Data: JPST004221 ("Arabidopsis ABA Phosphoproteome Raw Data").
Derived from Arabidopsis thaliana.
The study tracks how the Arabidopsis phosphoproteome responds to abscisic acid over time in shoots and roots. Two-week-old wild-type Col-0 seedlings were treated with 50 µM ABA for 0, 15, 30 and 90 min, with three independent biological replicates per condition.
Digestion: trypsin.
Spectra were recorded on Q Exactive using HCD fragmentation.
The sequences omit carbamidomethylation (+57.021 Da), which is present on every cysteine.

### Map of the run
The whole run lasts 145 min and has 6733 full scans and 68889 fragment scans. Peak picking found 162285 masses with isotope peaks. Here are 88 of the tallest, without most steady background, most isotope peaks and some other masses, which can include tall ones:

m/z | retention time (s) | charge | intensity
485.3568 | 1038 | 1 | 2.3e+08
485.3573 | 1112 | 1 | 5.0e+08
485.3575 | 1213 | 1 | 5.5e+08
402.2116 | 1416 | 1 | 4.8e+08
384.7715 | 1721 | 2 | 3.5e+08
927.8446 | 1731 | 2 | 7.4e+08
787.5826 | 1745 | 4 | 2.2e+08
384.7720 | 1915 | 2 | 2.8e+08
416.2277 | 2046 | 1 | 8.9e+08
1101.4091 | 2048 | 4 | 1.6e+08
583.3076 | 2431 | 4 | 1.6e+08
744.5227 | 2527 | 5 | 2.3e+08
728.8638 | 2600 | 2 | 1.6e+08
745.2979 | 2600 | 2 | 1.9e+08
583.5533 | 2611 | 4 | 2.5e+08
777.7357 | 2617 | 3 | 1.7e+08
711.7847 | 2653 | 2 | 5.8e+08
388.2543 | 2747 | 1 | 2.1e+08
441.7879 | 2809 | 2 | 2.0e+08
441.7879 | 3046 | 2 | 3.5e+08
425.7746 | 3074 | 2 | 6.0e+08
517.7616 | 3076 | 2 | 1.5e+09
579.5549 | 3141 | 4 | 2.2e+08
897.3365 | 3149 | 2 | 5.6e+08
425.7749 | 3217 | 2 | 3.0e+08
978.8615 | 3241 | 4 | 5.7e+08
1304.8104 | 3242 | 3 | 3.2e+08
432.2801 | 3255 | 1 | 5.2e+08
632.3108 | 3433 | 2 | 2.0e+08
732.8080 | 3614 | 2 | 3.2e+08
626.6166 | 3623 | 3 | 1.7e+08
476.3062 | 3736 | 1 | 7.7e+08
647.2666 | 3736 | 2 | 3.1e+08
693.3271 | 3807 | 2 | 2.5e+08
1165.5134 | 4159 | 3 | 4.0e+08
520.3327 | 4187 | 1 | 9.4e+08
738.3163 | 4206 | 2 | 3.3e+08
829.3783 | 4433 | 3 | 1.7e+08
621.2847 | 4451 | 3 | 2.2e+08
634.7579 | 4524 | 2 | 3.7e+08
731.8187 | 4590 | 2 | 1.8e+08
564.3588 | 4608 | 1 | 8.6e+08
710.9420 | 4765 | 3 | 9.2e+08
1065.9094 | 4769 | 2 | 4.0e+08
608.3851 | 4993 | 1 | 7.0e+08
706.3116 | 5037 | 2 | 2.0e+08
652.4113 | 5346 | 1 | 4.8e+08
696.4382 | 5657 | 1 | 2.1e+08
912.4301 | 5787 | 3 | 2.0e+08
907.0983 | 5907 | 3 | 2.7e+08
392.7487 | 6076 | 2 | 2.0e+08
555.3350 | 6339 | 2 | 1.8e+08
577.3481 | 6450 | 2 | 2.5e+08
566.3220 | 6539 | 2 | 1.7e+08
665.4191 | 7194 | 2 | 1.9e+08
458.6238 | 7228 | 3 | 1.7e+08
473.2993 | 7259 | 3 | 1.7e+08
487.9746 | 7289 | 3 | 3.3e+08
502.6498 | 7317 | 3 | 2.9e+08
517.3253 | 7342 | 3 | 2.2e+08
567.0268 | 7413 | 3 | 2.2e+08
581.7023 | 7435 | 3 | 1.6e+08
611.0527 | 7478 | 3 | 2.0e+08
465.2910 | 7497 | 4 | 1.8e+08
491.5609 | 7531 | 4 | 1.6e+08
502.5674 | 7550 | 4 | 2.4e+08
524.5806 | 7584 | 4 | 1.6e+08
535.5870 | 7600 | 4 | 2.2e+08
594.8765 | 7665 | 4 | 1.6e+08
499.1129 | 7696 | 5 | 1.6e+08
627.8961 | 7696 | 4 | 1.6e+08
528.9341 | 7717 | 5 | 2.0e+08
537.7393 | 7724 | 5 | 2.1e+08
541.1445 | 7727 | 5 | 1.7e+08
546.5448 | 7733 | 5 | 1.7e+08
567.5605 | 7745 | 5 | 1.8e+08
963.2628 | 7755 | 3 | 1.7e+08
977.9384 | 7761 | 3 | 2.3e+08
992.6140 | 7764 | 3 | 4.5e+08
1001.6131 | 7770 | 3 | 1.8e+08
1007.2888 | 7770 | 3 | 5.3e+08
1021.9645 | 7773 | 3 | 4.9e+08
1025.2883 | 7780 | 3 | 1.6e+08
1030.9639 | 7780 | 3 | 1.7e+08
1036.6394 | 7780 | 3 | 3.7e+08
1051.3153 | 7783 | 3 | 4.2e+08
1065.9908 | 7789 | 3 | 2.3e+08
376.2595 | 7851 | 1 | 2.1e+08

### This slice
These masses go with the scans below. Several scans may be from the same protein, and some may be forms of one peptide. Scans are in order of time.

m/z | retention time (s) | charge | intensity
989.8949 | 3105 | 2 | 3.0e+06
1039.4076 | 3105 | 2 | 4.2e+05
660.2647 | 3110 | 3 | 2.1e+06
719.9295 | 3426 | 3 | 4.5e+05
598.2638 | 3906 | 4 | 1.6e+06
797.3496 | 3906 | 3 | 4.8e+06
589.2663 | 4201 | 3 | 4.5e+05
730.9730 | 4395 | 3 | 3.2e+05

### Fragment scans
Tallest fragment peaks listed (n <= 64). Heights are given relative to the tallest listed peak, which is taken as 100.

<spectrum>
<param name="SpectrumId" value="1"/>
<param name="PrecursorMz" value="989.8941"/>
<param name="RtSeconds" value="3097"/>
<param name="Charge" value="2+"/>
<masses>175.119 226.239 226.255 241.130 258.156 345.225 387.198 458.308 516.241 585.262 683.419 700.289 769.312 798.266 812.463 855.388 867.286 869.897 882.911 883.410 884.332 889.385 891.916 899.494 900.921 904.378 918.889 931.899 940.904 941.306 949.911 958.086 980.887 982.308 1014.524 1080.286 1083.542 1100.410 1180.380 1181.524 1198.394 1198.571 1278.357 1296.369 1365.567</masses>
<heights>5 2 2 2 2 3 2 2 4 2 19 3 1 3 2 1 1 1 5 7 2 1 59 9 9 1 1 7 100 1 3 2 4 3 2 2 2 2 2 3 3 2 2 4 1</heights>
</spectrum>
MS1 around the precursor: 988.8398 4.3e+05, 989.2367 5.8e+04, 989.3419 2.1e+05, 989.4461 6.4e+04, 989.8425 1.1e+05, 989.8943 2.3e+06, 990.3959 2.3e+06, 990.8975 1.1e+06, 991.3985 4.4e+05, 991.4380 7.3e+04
Ion assignments: 175.119 -> y1, 241.130 -> b2-NH3, 258.156 -> b2, 345.225 -> y3, 387.198 -> b3, 458.308 -> y4, 516.241 -> b4, 585.262 -> b5-H3PO4, 683.419 -> y6, 700.289 -> b6-H3PO4, 798.266 -> b6, 812.463 -> y7, 867.286 -> b7-H3PO4, 899.494 -> y8, 940.904 -> p-H3PO4²⁺, 980.887 -> p-H2O²⁺, 982.308 -> b8-H3PO4, 1014.524 -> y9, 1080.286 -> b8, 1083.542 -> y10-H3PO4, 1181.524 -> y10, 1198.394 -> b10-H3PO4, 1198.571 -> y11-H3PO4, 1278.357 -> b10-H2O, 1296.369 -> b10, 1365.567 -> y12-H3PO4
Leading candidate: TREES[+79.9663]DS[+79.9663]DSEPQLGLR (prob. 99%)

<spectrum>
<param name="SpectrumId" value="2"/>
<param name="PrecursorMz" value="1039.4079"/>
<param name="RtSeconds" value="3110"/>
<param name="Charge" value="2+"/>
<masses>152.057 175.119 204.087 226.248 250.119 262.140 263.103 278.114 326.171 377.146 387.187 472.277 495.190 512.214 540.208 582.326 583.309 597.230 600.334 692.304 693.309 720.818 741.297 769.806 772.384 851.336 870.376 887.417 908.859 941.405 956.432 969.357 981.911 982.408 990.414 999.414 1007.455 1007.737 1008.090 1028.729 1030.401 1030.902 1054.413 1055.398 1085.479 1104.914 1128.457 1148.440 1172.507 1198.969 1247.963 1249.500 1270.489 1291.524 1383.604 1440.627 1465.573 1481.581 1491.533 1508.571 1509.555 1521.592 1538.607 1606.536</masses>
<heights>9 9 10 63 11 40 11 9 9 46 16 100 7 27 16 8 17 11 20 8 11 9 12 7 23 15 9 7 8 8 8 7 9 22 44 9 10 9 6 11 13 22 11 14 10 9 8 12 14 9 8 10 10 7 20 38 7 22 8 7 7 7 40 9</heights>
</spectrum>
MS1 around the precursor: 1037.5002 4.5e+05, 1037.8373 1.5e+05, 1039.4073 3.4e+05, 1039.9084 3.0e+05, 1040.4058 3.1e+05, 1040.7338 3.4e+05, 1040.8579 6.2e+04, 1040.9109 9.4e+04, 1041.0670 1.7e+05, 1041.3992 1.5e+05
Ion assignments: 250.119 -> internal NY-CO, 262.140 -> y2, 263.103 -> b2, 278.114 -> internal NY, 326.171 -> internal PID, 377.146 -> b3, 472.277 -> y4, 512.214 -> a4, 540.208 -> b4, 582.326 -> y5-H2O, 583.309 -> y5-NH3, 597.230 -> b5, 600.334 -> y5, 692.304 -> y13-H3PO4²⁺, 720.818 -> y14-H3PO4²⁺, 741.297 -> y13²⁺, 769.806 -> y14²⁺, 772.384 -> y7, 851.336 -> y15²⁺, 887.417 -> y8, 956.432 -> y9-H3PO4, 990.414 -> p-H3PO4²⁺, 1030.401 -> p-H2O²⁺, 1030.902 -> p-NH3²⁺, 1054.413 -> y9, 1085.479 -> y10-H3PO4, 1172.507 -> y11-H3PO4, 1270.489 -> y11, 1383.604 -> y13-H3PO4, 1440.627 -> y14-H3PO4, 1481.581 -> y13, 1508.571 -> b14-H3PO4, 1538.607 -> y14, 1606.536 -> b14
Leading candidate: FDNYGPNSES[+79.9663]DGDQPIDK (prob. 98%)

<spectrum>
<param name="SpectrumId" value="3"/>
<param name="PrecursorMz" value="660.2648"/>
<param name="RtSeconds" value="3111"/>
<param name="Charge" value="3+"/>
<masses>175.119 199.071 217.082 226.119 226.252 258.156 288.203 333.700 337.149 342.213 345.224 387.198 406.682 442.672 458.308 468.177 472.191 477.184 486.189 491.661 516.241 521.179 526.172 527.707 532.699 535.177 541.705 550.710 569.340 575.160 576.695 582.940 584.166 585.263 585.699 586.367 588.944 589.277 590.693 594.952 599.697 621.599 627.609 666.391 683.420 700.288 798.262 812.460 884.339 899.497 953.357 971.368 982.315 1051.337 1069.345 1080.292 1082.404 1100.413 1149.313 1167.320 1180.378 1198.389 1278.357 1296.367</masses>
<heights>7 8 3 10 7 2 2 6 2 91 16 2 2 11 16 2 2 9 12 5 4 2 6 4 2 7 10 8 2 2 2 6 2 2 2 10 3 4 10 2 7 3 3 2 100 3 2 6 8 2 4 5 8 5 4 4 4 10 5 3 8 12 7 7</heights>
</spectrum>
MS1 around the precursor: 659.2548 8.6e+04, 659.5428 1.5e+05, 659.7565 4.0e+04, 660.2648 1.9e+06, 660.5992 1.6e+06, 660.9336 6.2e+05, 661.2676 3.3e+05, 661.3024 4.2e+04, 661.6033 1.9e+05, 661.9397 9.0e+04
Same neutral mass as scan 1, at another charge and at about the same time. Shared peaks include that scan's b8, b10, y1, y3, y4, y6, y7 and y8.
Ion assignments: 175.119 -> y1, 199.071 -> internal SE-H2O, 217.082 -> internal SE, 226.119 -> internal PQ, 258.156 -> b2, 288.203 -> y2, 333.700 -> y6-NH3²⁺, 342.213 -> y6²⁺, 345.224 -> y3, 387.198 -> b3, 458.308 -> y4, 491.661 -> b8-H3PO4²⁺, 516.241 -> b4, 535.177 -> b9-H3PO4²⁺, 569.340 -> y5-NH3, 575.160 -> b9-H2O²⁺, 584.166 -> b9²⁺, 585.263 -> b5-H3PO4, 586.367 -> y5, 599.697 -> b10-H3PO4²⁺, 627.609 -> p-H3PO4³⁺, 666.391 -> y6-NH3, 683.420 -> y6, 700.288 -> b6-H3PO4, 798.262 -> b6, 812.460 -> y7, 899.497 -> y8, 982.315 -> b8-H3PO4, 1069.345 -> b9-H3PO4, 1080.292 -> b8, 1149.313 -> b9-H2O, 1167.320 -> b9, 1198.389 -> b10-H3PO4, 1278.357 -> b10-H2O, 1296.367 -> b10
Leading candidate: TREES[+79.9663]DS[+79.9663]DSEPQLGLR (prob. 99%)

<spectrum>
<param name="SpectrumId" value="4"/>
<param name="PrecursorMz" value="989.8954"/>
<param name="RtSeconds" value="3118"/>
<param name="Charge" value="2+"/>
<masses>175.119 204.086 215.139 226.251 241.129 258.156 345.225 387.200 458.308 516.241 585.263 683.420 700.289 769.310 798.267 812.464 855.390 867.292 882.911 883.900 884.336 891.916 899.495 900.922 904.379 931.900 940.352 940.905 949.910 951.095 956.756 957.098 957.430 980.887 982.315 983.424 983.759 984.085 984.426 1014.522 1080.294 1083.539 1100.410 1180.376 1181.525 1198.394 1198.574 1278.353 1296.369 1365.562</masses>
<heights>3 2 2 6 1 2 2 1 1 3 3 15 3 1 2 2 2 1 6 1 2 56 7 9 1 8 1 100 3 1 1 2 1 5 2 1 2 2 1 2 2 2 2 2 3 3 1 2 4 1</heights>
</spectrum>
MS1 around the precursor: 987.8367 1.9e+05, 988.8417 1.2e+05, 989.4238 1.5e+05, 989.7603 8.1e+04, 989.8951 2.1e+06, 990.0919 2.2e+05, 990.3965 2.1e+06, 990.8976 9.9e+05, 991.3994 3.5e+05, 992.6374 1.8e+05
The same precursor as scan 1 and at about the same time. Shared peaks include scan 1's y1, y3, y4, y6, y7, y8, y9 and y10.
Ion assignments: 175.119 -> y1, 241.129 -> b2-NH3, 258.156 -> b2, 345.225 -> y3, 387.200 -> b3, 458.308 -> y4, 516.241 -> b4, 585.263 -> b5-H3PO4, 683.420 -> y6, 700.289 -> b6-H3PO4, 798.267 -> b6, 812.464 -> y7, 867.292 -> b7-H3PO4, 899.495 -> y8, 940.905 -> p-H3PO4²⁺, 980.887 -> p-H2O²⁺, 982.315 -> b8-H3PO4, 1014.522 -> y9, 1080.294 -> b8, 1083.539 -> y10-H3PO4, 1181.525 -> y10, 1198.394 -> b10-H3PO4, 1198.574 -> y11-H3PO4, 1278.353 -> b10-H2O, 1296.369 -> b10, 1365.562 -> y12-H3PO4
Leading candidate: TREES[+79.9663]DS[+79.9663]DSEPQLGLR (prob. 99%)

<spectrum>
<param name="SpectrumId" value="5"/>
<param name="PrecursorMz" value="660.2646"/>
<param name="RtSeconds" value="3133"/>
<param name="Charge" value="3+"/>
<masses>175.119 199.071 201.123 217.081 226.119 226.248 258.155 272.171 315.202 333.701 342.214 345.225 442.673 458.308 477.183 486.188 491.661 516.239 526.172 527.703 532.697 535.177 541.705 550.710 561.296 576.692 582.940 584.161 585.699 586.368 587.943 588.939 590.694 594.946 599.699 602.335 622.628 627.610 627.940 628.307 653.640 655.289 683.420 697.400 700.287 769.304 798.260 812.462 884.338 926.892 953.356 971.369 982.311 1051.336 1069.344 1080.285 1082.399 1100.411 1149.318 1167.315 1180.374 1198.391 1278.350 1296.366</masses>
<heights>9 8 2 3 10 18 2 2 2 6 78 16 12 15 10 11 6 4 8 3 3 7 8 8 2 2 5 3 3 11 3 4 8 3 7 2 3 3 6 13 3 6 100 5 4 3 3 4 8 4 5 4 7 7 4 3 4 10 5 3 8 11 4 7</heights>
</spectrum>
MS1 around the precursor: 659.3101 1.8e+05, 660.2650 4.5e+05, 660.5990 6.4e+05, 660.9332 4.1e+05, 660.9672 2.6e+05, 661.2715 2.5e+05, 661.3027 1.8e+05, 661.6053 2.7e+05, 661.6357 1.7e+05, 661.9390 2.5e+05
Same precursor as scan 3 and at about the same time. The peaks in common include that scan's b10, y1, y3, y4, y5, y6, y6²⁺ and y7.
Ion assignments: 175.119 -> y1, 199.071 -> internal SE-H2O, 217.081 -> internal SE, 226.119 -> internal PQ, 258.155 -> b2, 333.701 -> y6-NH3²⁺, 342.214 -> y6²⁺, 345.225 -> y3, 458.308 -> y4, 491.661 -> b8-H3PO4²⁺, 516.239 -> b4, 535.177 -> b9-H3PO4²⁺, 584.161 -> b9²⁺, 586.368 -> y5, 599.699 -> b10-H3PO4²⁺, 627.610 -> p-H3PO4³⁺, 627.940 -> p-H3PO4³⁺ 13C, 683.420 -> y6, 700.287 -> b6-H3PO4, 798.260 -> b6, 812.462 -> y7, 982.311 -> b8-H3PO4, 1069.344 -> b9-H3PO4, 1080.285 -> b8, 1149.318 -> b9-H2O, 1167.315 -> b9, 1198.391 -> b10-H3PO4, 1278.350 -> b10-H2O, 1296.366 -> b10
Leading candidate: TREES[+79.9663]DS[+79.9663]DSEPQLGLR (prob. 98%)

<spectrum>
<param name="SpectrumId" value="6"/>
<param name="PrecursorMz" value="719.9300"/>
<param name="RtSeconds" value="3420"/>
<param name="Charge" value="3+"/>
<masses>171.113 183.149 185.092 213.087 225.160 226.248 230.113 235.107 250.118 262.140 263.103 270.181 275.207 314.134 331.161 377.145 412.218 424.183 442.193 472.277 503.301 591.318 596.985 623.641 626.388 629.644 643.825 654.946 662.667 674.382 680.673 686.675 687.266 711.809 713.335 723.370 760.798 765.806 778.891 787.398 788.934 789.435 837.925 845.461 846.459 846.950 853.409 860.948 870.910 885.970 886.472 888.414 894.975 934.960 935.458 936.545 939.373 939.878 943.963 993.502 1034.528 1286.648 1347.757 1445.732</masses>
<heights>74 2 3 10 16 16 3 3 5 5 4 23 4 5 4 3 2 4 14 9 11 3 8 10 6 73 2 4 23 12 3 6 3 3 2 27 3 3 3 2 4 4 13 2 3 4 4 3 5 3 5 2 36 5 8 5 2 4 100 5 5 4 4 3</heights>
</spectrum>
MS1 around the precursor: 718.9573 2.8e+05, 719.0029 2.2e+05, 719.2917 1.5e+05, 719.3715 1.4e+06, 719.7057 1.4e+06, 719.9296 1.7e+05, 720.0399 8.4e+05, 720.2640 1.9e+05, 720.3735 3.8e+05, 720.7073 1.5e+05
Against scan 2, this peptide measures about 79.97 Da heavier. The peaks in common include that scan's b2, b3, y2 and y4.
Ion assignments: 235.107 -> a2, 262.140 -> y2, 263.103 -> b2, 377.145 -> b3, 472.277 -> y4, 687.266 -> p-H3PO4³⁺, 760.798 -> y14-H3PO4²⁺
Leading candidate: FDNYGPNS[+79.9663]ES[+79.9663]DGDQPIDK (prob. 85%)

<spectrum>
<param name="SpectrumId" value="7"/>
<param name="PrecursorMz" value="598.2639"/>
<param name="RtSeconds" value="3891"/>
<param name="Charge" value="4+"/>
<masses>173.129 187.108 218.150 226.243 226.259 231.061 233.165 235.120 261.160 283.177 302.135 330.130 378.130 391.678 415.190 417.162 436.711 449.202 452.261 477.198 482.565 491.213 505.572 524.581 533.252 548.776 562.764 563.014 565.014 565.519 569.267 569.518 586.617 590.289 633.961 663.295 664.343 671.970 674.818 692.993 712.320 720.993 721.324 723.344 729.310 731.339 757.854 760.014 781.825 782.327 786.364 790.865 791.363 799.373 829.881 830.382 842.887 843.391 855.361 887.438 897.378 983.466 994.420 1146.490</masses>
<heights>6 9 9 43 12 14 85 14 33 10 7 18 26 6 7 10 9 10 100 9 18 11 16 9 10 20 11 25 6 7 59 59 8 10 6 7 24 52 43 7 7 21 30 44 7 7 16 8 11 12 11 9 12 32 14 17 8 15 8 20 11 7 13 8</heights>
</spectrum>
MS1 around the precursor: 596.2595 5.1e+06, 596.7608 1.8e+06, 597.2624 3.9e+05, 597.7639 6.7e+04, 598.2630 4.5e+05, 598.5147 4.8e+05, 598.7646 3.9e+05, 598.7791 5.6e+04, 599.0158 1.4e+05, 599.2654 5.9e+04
Ion assignments: 218.150 -> y2, 233.165 -> a2, 261.160 -> b2, 302.135 -> internal DVS, 330.130 -> internal DDV, 378.130 -> internal FDD, 417.162 -> internal DDVS, 452.261 -> y4, 477.198 -> internal FDDV, 482.565 -> y13³⁺, 491.213 -> b4, 664.343 -> y6, 674.818 -> y12²⁺, 723.344 -> y13²⁺, 757.854 -> y14-H3PO4²⁺
Leading candidate: LFDDVSTS[+79.9663]PPASYHEPDPHAK (prob. 85%)

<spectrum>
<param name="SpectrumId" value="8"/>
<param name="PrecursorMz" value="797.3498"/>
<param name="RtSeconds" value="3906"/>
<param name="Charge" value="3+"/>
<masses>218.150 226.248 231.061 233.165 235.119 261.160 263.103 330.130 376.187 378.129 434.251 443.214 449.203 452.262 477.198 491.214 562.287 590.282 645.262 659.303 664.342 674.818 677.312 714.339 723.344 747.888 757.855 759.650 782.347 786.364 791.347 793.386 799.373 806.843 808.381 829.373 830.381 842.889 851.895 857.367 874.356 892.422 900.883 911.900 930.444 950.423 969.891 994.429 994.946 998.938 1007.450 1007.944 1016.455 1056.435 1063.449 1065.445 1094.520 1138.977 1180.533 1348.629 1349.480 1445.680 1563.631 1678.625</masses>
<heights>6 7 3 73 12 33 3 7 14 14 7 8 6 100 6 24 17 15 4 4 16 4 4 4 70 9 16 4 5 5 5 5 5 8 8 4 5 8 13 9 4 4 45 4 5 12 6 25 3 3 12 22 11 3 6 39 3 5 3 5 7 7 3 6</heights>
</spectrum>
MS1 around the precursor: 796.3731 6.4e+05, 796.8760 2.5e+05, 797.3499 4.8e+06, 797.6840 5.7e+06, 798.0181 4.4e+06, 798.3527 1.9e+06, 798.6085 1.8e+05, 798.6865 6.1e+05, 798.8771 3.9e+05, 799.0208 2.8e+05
The same neutral mass as scan 7, at another charge and at about the same time. The peaks in common include that scan's b2, b4, y2, y4, y6, y12²⁺ and y13²⁺.
Ion assignments: 218.150 -> y2, 231.061 -> internal DD, 233.165 -> a2, 235.119 -> internal PH, 261.160 -> b2, 263.103 -> internal FD, 330.130 -> internal DDV, 376.187 -> b3, 378.129 -> internal FDD, 434.251 -> y4-H2O, 452.262 -> y4, 477.198 -> internal FDDV, 491.214 -> b4, 562.287 -> a5, 590.282 -> b5, 659.303 -> b6-H2O, 664.342 -> y6, 674.818 -> y12²⁺, 677.312 -> b6, 714.339 -> y13-H2O²⁺, 723.344 -> y13²⁺, 757.855 -> y14-H3PO4²⁺, 759.650 -> y20³⁺, 791.347 -> p-H2O³⁺, 793.386 -> y7, 806.843 -> y14²⁺, 808.381 -> y15-H3PO4²⁺, 851.895 -> y16-H3PO4²⁺, 857.367 -> y15²⁺, 900.883 -> y16²⁺, 930.444 -> y8, 950.423 -> y17²⁺, 969.891 -> b17²⁺, 1016.455 -> y19-H3PO4²⁺, 1056.435 -> y19-H2O²⁺, 1065.445 -> y19²⁺, 1138.977 -> y20²⁺, 1180.533 -> y10, 1348.629 -> y12, 1445.680 -> y13
Leading candidate: LFDDVSTS[+79.9663]PPASYHEPDPHAK (prob. 99%)

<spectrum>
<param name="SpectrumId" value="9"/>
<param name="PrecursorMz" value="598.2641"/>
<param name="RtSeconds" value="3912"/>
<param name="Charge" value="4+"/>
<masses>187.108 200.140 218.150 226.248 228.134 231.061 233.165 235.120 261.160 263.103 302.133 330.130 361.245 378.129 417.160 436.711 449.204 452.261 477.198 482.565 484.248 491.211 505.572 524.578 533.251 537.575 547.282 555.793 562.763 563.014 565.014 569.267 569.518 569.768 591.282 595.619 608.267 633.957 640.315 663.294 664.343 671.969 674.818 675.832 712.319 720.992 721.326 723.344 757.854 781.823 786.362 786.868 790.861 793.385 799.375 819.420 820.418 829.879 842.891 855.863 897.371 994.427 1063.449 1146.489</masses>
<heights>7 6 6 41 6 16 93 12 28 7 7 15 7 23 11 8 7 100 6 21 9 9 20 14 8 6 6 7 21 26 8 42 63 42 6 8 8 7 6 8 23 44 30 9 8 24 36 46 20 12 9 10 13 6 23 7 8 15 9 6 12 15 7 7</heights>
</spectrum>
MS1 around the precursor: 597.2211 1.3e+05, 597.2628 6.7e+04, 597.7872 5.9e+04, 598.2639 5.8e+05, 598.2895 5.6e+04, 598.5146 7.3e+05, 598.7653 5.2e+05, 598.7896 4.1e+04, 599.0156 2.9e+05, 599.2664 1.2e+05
The same neutral mass as scan 8, at another charge and at about the same time. Recurring here: that scan's b2, b4, y2, y4, y6, y7, y12²⁺ and y13²⁺.
Ion assignments: 200.140 -> y2-H2O, 218.150 -> y2, 233.165 -> a2, 261.160 -> b2, 302.133 -> internal DVS, 330.130 -> internal DDV, 378.129 -> internal FDD, 417.160 -> internal DDVS, 452.261 -> y4, 477.198 -> internal FDDV, 482.565 -> y13³⁺, 491.211 -> b4, 664.343 -> y6, 674.818 -> y12²⁺, 723.344 -> y13²⁺, 757.854 -> y14-H3PO4²⁺, 793.385 -> y7
Leading candidate: LFDDVSTS[+79.9663]PPASYHEPDPHAK (prob. 85%)

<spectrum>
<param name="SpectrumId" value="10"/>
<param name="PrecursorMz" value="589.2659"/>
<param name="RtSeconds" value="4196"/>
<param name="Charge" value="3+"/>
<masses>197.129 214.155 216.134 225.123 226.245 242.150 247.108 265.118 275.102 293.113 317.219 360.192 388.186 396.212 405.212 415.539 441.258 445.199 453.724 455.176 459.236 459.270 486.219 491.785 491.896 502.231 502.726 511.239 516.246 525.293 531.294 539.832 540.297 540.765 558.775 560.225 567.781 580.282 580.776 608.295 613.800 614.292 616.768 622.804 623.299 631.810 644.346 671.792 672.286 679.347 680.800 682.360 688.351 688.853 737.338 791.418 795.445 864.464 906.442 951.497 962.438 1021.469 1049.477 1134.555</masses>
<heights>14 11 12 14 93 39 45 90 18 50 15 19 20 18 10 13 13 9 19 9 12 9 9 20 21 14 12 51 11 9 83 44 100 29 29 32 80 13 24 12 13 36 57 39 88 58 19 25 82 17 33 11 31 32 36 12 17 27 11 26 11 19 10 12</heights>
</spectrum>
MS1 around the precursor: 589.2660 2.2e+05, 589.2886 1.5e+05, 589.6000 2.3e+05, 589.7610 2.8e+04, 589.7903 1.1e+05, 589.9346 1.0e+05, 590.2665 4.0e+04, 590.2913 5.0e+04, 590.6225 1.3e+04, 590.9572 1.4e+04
Ion assignments: 214.155 -> internal IQ-CO, 242.150 -> internal IQ, 265.118 -> a2, 275.102 -> b2-H2O, 293.113 -> b2, 388.186 -> b3-H2O, 396.212 -> y7-H3PO4²⁺, 405.212 -> internal YIQ, 445.199 -> y7²⁺, 453.724 -> y8-H3PO4²⁺, 459.270 -> y4-H3PO4, 491.896 -> y12³⁺, 511.239 -> y9-H3PO4²⁺, 516.246 -> b4-H2O, 560.225 -> y9²⁺, 567.781 -> y10-H3PO4²⁺, 616.768 -> y10²⁺, 631.810 -> y11-H3PO4²⁺, 644.346 -> y6-H3PO4, 671.792 -> y11-H2O²⁺, 672.286 -> y11-NH3²⁺, 680.800 -> y11²⁺, 688.351 -> y12-H3PO4²⁺, 688.853 -> y12-H3PO4²⁺ 13C, 737.338 -> y12²⁺, 791.418 -> y7-H3PO4, 906.442 -> y8-H3PO4, 1021.469 -> y9-H3PO4, 1134.555 -> y10-H3PO4
Leading candidate: EYIQIDDFGQSS[+79.9663]RK (prob. 55%); else EYIQIDDFGQS[+79.9663]SRK (prob. 45%)
Too few site-determining ions to place the modification firmly.

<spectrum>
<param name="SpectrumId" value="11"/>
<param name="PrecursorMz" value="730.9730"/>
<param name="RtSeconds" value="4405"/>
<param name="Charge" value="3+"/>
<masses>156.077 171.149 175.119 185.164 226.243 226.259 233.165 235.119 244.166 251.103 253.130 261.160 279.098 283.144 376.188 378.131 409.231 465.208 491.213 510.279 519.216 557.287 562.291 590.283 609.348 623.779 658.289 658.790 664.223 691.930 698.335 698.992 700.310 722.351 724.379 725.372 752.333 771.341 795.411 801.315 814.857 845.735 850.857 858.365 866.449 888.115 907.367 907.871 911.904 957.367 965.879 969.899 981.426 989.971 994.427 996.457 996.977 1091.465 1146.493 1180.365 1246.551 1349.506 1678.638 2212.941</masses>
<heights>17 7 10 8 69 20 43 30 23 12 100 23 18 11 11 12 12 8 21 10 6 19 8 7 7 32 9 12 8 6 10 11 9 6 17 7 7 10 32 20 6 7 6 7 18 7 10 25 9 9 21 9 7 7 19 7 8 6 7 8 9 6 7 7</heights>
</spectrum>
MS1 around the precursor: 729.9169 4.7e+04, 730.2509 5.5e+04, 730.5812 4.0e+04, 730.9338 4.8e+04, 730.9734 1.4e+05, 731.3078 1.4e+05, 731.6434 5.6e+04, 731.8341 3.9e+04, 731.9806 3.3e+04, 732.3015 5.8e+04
Relative to scan 7, this peptide measures about 199.13 Da lighter. The peaks in common include that scan's b2 and b4. Shifted by that mass, divided by the ion's charge: that scan's y4 to 253.130 (y2 here), y6 to 465.208 (y4 here), y13²⁺ to 623.779 (y11²⁺ here).
Ion assignments: 156.077 -> y1, 233.165 -> a2, 235.119 -> y2-H2O, 253.130 -> y2, 261.160 -> b2, 376.188 -> b3, 378.131 -> internal FDD, 465.208 -> y4, 491.213 -> b4, 562.291 -> a5, 590.283 -> b5, 623.779 -> y11²⁺, 658.289 -> y12-H3PO4²⁺, 658.790 -> y12-H3PO4²⁺ 13C, 752.333 -> y14-H3PO4²⁺, 801.315 -> y14²⁺, 814.857 -> b15-H3PO4²⁺, 850.857 -> y15²⁺, 965.879 -> y17²⁺, 969.899 -> b17²⁺, 1246.551 -> y11
Leading candidate: LFDDVSTS[+79.9663]PPASYHEPDPH (prob. 95%)

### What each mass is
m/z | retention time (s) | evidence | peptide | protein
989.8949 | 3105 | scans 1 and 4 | TREES[+79.9663]DS[+79.9663]DSEPQLGLR | ISTL5
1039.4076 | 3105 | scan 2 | FDNYGPNSES[+79.9663]DGDQPIDK | ISTL5
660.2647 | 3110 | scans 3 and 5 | TREES[+79.9663]DS[+79.9663]DSEPQLGLR | ISTL5
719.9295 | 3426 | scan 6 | FDNYGPNS[+79.9663]ES[+79.9663]DGDQPIDK | ISTL5
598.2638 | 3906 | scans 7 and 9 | LFDDVSTS[+79.9663]PPASYHEPDPHAK | ISTL5
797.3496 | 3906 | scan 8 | LFDDVSTS[+79.9663]PPASYHEPDPHAK | ISTL5
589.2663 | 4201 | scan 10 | EYIQIDDFGQSS[+79.9663]RK (site uncertain) | ISTL5
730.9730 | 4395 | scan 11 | LFDDVSTS[+79.9663]PPASYHEPDPH | ISTL5

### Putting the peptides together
- Scans 1, 2, 3, 4, 5, 6, 7, 8, 9, 10 and 11: 5 peptides of Regulator of Vps4 activity in the MVB pathway protein (ISTL5, F4ITF9). These scans cover residues 593-631, 674-689 and 718-731 of its 937 residues.